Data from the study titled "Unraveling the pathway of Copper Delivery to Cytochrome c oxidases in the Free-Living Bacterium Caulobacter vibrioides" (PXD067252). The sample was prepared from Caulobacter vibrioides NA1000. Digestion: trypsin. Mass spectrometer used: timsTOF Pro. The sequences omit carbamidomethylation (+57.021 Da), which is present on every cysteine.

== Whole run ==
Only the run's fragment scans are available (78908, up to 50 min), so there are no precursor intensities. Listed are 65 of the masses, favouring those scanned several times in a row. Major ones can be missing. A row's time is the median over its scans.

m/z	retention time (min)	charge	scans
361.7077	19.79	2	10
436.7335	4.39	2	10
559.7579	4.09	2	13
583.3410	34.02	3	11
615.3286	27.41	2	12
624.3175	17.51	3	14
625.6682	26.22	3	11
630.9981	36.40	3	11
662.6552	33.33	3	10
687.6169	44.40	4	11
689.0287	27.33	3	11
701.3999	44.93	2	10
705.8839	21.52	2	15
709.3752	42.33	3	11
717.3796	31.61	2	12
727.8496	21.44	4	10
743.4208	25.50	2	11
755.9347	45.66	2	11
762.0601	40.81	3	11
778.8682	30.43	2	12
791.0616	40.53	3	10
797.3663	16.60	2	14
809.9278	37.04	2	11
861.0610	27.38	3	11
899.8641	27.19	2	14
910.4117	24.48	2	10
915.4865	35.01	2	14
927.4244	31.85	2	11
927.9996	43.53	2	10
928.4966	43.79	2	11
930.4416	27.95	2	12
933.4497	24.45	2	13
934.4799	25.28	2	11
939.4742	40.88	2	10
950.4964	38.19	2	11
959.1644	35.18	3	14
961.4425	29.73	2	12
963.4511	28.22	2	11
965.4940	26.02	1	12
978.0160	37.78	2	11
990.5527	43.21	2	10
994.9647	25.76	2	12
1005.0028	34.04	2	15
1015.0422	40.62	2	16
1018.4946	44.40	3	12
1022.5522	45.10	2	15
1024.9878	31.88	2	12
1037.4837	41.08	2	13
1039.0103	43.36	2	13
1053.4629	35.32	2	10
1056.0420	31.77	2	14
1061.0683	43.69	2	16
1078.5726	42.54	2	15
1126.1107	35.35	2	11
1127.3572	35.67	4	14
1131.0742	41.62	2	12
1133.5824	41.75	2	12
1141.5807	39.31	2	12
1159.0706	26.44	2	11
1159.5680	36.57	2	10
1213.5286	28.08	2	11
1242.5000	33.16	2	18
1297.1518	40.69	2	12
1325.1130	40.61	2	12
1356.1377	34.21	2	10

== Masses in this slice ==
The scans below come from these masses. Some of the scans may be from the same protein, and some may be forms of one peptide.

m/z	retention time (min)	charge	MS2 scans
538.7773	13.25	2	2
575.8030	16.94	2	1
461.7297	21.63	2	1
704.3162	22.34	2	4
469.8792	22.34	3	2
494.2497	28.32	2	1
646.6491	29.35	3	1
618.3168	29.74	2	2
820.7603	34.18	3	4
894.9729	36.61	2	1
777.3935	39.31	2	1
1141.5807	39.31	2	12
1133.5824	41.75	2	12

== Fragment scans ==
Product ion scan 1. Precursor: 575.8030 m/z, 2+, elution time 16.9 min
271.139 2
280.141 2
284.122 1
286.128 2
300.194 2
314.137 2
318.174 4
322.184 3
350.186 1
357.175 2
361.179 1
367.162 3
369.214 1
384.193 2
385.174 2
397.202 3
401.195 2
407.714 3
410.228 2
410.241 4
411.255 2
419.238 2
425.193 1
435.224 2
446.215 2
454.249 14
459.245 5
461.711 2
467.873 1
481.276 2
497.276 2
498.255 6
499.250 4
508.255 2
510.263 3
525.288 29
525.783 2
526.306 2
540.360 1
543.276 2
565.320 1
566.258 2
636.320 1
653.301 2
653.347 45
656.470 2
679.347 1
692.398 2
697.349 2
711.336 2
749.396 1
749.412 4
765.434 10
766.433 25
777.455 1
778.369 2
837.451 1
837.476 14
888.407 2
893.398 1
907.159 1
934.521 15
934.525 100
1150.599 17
Peptide call: TDPALQAAHAR
How sure: near certain
From: Alkaline phosphatase (CCNA_00487, A0A0H3C5Z5)
Peaks accounted for: y4 (454.25), y5 (525.29), y6 (653.35), y7 (766.43), y8 (837.48), y8²⁺ (419.24), y9 (934.52), b3 (314.14), b4 (385.17), b5 (498.26), b7 (697.35), y5-NH3 (508.26), y6-NH3 (636.32), y7-NH3 (749.41), y9-NH3²⁺ (459.25), b4-H2O (367.16), b7-H2O (679.35), b9-NH3 (888.41), a4 (357.18), parent (1150.60), int(QAA) (271.14), int(AAH) (280.14), int(DPA) (284.12), int(PALQ) (410.24), int(PALQA) (481.28)

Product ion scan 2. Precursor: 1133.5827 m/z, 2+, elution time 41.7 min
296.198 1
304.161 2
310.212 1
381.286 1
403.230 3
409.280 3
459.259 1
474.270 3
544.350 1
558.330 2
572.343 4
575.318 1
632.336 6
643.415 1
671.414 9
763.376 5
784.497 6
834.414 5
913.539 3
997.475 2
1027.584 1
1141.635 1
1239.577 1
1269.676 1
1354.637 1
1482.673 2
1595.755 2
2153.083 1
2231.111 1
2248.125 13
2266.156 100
Peptide call: LPVVYVIENNQYAMGTAVER
How sure: near certain
From: Pyruvate dehydrogenase E1 component subunit alpha (pdhA, A0A0H3C8U6)
Peaks accounted for: y2 (304.16), y3 (403.23), y4 (474.27), y5 (575.32), y6 (632.34), y7 (763.38), y8 (834.41), y9 (997.48), y11 (1239.58), y13 (1482.67), y14 (1595.76), y19 (2153.08), b3 (310.21), b4 (409.28), b5 (572.34), b6 (671.41), b7 (784.50), b8 (913.54), b9 (1027.58), b10 (1141.64), b11 (1269.68), a4 (381.29), a5 (544.35), a6 (643.42), parent (2266.16), int(PVV) (296.20), int(PVVY) (459.26), int(PVVYV) (558.33)

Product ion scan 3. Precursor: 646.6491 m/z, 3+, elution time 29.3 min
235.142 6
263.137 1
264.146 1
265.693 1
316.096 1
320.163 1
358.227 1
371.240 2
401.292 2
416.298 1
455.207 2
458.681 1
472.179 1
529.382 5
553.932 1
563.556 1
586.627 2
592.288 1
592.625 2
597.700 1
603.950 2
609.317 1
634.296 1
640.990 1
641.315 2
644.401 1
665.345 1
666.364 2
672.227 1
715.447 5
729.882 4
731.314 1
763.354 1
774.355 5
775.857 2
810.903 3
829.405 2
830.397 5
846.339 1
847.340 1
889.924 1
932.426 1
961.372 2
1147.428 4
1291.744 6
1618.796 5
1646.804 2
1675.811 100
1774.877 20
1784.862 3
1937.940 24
Peptide call: YVGCELRDDDADLLRK
How sure: near certain
From: Ribosomal RNA large subunit methyltransferase J (rlmJ, A0A0H3C6L3)
Peaks accounted for: y3 (416.30), y4 (529.38), y6 (715.45), y6²⁺ (358.23), y12²⁺ (729.88), y13 (1618.80), y14 (1675.81), y15 (1774.88), b2 (263.14), b3 (320.16), y14-H2O²⁺ (829.41), a2 (235.14), parent (1937.94)

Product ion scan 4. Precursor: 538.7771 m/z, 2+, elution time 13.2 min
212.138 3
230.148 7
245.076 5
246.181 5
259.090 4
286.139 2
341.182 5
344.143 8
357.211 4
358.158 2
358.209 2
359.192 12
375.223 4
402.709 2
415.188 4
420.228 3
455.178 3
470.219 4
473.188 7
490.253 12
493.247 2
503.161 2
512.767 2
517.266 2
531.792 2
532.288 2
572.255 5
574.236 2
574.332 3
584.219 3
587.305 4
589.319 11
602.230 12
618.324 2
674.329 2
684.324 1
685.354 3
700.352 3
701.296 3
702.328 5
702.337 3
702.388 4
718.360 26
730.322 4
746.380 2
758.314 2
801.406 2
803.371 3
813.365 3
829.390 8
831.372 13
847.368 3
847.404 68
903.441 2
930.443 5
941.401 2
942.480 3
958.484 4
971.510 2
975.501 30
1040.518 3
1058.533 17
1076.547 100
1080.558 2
Peptide call: TKEEVDEVK
How sure: near certain
From: Pyruvate dehydrogenase E1 component subunit alpha (pdhA, A0A0H3C8U6)
Peaks accounted for: y2 (246.18), y3 (375.22), y4 (490.25), y5 (589.32), y6 (718.36), y7 (847.40), y8 (975.50), b2 (230.15), b3 (359.19), b5 (587.31), b6 (702.33), b7 (831.37), b8 (930.44), y3-H2O (357.21), y6-H2O (700.35), y7-H2O (829.39), y8-NH3 (958.48), b2-H2O (212.14), b3-H2O (341.18), b4-H2O (470.22), b6-H2O (684.32), b7-H2O (813.37), parent (1076.55), int(DE) (245.08), int(EE) (259.09), int(EVD) (344.14), int(EEV) (358.16), int(EEVD) (473.19)

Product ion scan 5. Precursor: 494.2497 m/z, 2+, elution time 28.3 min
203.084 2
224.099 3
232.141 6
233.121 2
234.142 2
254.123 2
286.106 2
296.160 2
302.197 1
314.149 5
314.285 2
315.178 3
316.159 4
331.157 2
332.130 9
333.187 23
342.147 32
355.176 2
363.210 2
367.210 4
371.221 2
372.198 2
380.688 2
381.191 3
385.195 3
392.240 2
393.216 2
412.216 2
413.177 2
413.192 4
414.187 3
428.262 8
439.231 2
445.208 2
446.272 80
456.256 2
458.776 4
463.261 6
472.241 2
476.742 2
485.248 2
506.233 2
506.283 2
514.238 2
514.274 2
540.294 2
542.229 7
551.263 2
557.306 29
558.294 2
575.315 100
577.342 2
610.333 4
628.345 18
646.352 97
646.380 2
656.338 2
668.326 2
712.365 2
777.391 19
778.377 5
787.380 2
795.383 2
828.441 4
Peptide call: (-18.01)-EVMAELTGR
How sure: likely
From: Pyruvate dehydrogenase E1 component subunit alpha (pdhA, A0A0H3C8U6), if the peptide is right
Peaks accounted for: y2 (232.14), y3 (333.19), y4 (446.27), y5 (575.32), y6 (646.35), y7 (777.39), b3 (342.15), b5 (542.23), y3-H2O (315.18), y3-NH3 (316.16), y4-H2O (428.26), y5-H2O (557.31), y5-NH3 (558.29), y6-H2O (628.35), y7-NH3²⁺ (380.69), parent-H2O²⁺ (485.25), int(MA) (203.08), int(MAE) (332.13), int(MAEL) (445.21)

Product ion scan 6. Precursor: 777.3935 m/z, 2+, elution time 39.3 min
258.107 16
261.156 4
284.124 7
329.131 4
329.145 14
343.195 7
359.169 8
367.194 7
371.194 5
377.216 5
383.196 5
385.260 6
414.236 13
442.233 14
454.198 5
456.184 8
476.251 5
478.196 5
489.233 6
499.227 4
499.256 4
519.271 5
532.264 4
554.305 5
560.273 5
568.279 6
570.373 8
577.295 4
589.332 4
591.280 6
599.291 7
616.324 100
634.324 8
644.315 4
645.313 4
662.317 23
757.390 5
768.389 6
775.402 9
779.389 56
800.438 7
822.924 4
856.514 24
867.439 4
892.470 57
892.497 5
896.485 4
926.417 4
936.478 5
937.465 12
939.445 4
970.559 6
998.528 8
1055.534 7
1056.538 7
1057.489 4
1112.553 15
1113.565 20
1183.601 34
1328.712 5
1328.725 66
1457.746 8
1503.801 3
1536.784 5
Peptide call: GEALAGYLYPACIR
How sure: near certain
From: UrcA family protein (CCNA_00705, A0A0H3C5D5)
Peaks accounted for: y4 (519.27), y5 (616.32), y6 (779.39), y7 (892.47), y8 (1055.53), y9 (1112.55), y10 (1183.60), b3 (258.11), b4 (371.19), b5 (442.23), b6 (499.26), b7 (662.32), b8 (775.40), y5-NH3 (599.29), b7-H2O (644.32), b8-H2O (757.39), a4 (343.20), a5 (414.24), a7 (634.32), parent-H2O²⁺ (768.39), int(PAC) (329.13), y8 isotope (1056.54), y9 isotope (1113.57)

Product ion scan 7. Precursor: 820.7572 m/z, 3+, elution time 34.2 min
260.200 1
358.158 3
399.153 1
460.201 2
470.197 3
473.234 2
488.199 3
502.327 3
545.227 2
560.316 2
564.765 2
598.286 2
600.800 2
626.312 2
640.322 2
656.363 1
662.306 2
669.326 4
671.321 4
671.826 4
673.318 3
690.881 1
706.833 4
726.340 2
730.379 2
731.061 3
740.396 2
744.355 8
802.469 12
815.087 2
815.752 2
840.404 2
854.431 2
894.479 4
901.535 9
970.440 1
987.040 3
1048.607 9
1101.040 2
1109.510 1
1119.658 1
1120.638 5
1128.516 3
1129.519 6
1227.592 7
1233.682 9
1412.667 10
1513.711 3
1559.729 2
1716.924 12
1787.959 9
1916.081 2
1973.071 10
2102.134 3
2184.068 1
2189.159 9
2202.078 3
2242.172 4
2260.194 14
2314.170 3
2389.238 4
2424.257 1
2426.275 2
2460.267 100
Peptide call: AEASEGKAPETGVNAFVGKDELLK
How sure: near certain
From: Pyruvate dehydrogenase E1 component subunit alpha (pdhA, A0A0H3C8U6)
Peaks accounted for: y2 (260.20), y4 (502.33), y7 (802.47), y8 (901.54), y9 (1048.61), y10 (1119.66), y10²⁺ (560.32), y11 (1233.68), y16 (1716.92), y17 (1787.96), y17²⁺ (894.48), y18 (1916.08), y19 (1973.07), y19²⁺ (987.04), y20 (2102.13), y21 (2189.16), y22 (2260.19), y23 (2389.24), b5 (488.20), b6 (545.23), b7 (673.32), b8 (744.36), b10 (970.44), b12 (1128.52), b12²⁺ (564.77), b13 (1227.59), b14²⁺ (671.32), b15 (1412.67), b15²⁺ (706.83), b16 (1559.73), b22²⁺ (1101.04), b23 (2314.17), y22-H2O (2242.17), b5-H2O (470.20), b8-H2O (726.34), b14-H2O²⁺ (662.31), b22-NH3 (2184.07), parent-NH3³⁺ (815.09), parent (2460.27), int(PETGVN) (598.29), b14²⁺ isotope (671.83)

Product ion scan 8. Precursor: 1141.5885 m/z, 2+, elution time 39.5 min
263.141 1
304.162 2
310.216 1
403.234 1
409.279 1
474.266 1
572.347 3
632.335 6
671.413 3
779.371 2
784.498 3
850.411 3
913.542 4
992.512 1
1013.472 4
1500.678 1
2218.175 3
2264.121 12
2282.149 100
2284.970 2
Compared with scan 2, the neutral mass is about 16.01 Da heavier. The peaks in common include that scan's b5, b6, b7, b8, y2, y3, y4 and y6. Shifted by that mass: scan 2's y7 to 779.37, y8 to 850.41, y9 to 1013.47.
Peptide call: LPVVYVIENNQYAM(+15.99)GTAVER
How sure: very likely
From: Pyruvate dehydrogenase E1 component subunit alpha (pdhA, A0A0H3C8U6)
Peaks accounted for: y2 (304.16), y3 (403.23), y4 (474.27), y6 (632.34), y7 (779.37), y8 (850.41), y9 (1013.47), b3 (310.22), b4 (409.28), b5 (572.35), b6 (671.41), b7 (784.50), b8 (913.54), parent (2282.15)

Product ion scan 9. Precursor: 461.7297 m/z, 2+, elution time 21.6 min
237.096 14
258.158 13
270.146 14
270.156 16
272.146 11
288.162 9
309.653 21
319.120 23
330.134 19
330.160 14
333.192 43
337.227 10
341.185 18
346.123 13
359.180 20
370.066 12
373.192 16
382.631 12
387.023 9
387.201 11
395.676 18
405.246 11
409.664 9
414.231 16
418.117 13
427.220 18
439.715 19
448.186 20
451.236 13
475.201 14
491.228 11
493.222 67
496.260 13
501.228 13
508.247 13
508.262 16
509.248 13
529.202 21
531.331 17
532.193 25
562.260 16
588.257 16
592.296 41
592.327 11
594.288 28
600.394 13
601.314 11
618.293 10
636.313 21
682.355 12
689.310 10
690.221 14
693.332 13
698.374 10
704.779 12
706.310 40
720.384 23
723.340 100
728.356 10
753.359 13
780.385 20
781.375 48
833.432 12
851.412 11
Peptide call: AASTVCWK
How sure: very likely
From: UrcA family protein (CCNA_00705, A0A0H3C5D5)
Peaks accounted for: y2 (333.19), y3 (493.22), y4 (592.30), y5 (693.33), y6 (780.39), y7 (851.41)

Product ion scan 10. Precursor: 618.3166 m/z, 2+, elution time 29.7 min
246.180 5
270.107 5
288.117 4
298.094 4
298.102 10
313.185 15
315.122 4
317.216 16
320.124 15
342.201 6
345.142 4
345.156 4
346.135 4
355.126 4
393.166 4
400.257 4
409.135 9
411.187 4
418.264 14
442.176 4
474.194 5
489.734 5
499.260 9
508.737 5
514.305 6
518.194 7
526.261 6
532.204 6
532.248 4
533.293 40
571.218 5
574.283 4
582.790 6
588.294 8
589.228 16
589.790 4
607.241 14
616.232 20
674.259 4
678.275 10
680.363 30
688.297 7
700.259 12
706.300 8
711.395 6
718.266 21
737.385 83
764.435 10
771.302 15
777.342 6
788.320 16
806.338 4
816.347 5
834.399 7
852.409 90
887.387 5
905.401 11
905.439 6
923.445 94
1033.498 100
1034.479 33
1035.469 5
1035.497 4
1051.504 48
Peptide call: ALQADGFDTAVK
How sure: near certain
From: Ribosomal RNA large subunit methyltransferase J (rlmJ, A0A0H3C6L3)
Peaks accounted for: y2 (246.18), y3 (317.22), y4 (418.26), y5 (533.29), y6 (680.36), y7 (737.39), y8 (852.41), y9 (923.45), y10 (1051.50), y10²⁺ (526.26), y11²⁺ (582.79), b3 (313.19), b5 (499.26), y4-H2O (400.26), y8-H2O (834.40), y9-H2O (905.44), y10-H2O (1033.50), y10-NH3 (1034.48), y11-NH3²⁺ (574.28), int(DTA-H2O) (270.11), int(DTA) (288.12), int(DGF) (320.12)

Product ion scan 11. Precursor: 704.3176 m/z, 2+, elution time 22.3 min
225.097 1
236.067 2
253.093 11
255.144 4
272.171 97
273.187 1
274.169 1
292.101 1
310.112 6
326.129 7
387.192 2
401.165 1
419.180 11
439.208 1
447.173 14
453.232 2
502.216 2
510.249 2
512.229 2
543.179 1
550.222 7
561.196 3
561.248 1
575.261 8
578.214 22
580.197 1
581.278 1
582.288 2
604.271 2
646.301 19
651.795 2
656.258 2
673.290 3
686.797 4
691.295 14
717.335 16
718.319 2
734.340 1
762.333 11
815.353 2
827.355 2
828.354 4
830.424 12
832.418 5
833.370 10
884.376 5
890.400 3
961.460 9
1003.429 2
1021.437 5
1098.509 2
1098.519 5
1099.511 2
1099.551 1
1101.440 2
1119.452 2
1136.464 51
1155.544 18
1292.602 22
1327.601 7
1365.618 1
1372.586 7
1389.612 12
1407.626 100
Peptide call: DHGHMLAAGMDPR
How sure: near certain
From: Pyruvate dehydrogenase E1 component subunit alpha (pdhA, A0A0H3C8U6)
Peaks accounted for: y2 (272.17), y3 (387.19), y5 (575.26), y6 (646.30), y7 (717.34), y8 (830.42), y9 (961.46), y10 (1098.52), y11 (1155.54), y12 (1292.60), b2 (253.09), b3 (310.11), b4 (447.17), b5 (578.21), b6 (691.30), b7 (762.33), b8 (833.37), b9 (890.40), b10 (1021.44), b11 (1136.46), y2-NH3 (255.14), b3-H2O (292.10), b6-H2O (673.29), b8-H2O (815.35), b10-H2O (1003.43), b10-H2O²⁺ (502.22), a2 (225.10), a4 (419.18), a5 (550.22), a7 (734.34), parent (1407.63), int(GHM) (326.13), int(HMLA) (453.23)

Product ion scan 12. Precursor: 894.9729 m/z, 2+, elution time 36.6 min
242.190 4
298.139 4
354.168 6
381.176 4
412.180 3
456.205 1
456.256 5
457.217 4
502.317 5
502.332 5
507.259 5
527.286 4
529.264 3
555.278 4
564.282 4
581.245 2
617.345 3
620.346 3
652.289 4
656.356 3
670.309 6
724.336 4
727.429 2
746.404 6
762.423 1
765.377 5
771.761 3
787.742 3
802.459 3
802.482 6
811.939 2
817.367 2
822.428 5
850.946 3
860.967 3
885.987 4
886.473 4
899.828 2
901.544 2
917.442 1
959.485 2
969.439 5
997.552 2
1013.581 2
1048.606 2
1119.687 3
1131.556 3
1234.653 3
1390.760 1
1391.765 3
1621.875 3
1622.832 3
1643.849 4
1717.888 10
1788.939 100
Relative to scan 7, the neutral mass is about 671.32 Da lighter. Recurring here: that scan's y4, y7, y8 and y9. Shifted by that mass, divided by the ion's charge: that scan's b22²⁺ to 765.38 (b15²⁺ here), y23 to 1717.89 (y16 here).
Peptide call: APETGVN(+0.98)AFVGKDELLK
How sure: near certain
From: Pyruvate dehydrogenase E1 component subunit alpha (pdhA, A0A0H3C8U6)
Peaks accounted for: y4 (502.32), y5 (617.35), y7 (802.46), y8 (901.54), y9 (1048.61), y11 (1234.65), y13 (1390.76), y14²⁺ (746.40), y16 (1717.89), b3 (298.14), b5 (456.21), b6 (555.28), b7 (670.31), b15²⁺ (765.38), y6-H2O (727.43), y16-NH3²⁺ (850.95), b4-H2O (381.18), b7-H2O (652.29), parent-NH3²⁺ (886.47), parent (1788.94)

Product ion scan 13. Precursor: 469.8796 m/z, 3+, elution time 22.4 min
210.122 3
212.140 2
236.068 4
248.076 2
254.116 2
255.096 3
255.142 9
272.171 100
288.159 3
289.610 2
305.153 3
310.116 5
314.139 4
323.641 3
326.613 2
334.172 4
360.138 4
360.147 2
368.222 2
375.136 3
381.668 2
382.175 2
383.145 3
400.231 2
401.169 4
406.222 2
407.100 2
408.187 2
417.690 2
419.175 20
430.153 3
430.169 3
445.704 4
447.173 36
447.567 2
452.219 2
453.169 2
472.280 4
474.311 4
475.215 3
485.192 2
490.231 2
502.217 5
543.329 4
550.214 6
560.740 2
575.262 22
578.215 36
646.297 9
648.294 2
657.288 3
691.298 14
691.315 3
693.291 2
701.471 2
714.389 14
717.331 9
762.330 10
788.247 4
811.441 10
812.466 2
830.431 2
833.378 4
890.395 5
The same neutral mass as scan 11, at another charge and at about the same time. The peaks in common include that scan's b7, b8, b9, y2, y5, y6, y7 and y8.
Peptide call: DHGHMLAAGMDPR
How sure: near certain
From: Pyruvate dehydrogenase E1 component subunit alpha (pdhA, A0A0H3C8U6)
Peaks accounted for: y2 (272.17), y5 (575.26), y6 (646.30), y7 (717.33), y8 (830.43), b3 (310.12), b4 (447.17), b5 (578.22), b5²⁺ (289.61), b6 (691.30), b7 (762.33), b7²⁺ (381.67), b8 (833.38), b9 (890.40), b9²⁺ (445.70), y2-NH3 (255.14), b8-H2O²⁺ (408.19), b10-H2O²⁺ (502.22), a4 (419.18), int(AGMD) (375.14)

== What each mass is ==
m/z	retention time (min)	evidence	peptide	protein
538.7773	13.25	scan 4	TKEEVDEVK	pdhA
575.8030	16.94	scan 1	TDPALQAAHAR	Alkaline phosphatase (A0A0H3C5Z5)
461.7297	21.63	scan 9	AASTVCWK	UrcA family protein (A0A0H3C5D5)
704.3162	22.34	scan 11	DHGHMLAAGMDPR	pdhA
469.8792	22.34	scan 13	DHGHMLAAGMDPR	pdhA
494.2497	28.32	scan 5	(-18.01)-EVMAELTGR (uncertain)	pdhA, if the peptide is right
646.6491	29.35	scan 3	YVGCELRDDDADLLRK	rlmJ
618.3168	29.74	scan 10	ALQADGFDTAVK	rlmJ
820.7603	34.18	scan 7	AEASEGKAPETGVNAFVGKDELLK	pdhA
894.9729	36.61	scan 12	APETGVN(+0.98)AFVGKDELLK	pdhA
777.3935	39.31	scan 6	GEALAGYLYPACIR	UrcA family protein (A0A0H3C5D5)
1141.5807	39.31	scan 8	LPVVYVIENNQYAM(+15.99)GTAVER	pdhA
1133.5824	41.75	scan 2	LPVVYVIENNQYAMGTAVER	pdhA

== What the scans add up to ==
- Scans 2, 4, 7, 8, 11, 12 and 13: 5 peptides of Pyruvate dehydrogenase E1 component subunit alpha (pdhA, A0A0H3C8U6). These scans cover residues 7-30, 87-99, 185-204 and 273-281 of its 343 residues. Scan 5 may belong here too.
- Scans 3 and 10: 2 peptides of Ribosomal RNA large subunit methyltransferase J (rlmJ, A0A0H3C6L3). These scans cover residues 113-128 and 138-149 of its 273 residues.
- Scans 6 and 9: 2 peptides of UrcA family protein (CCNA_00705, A0A0H3C5D5). These scans cover residues 44-51 and 55-68 of its 96 residues.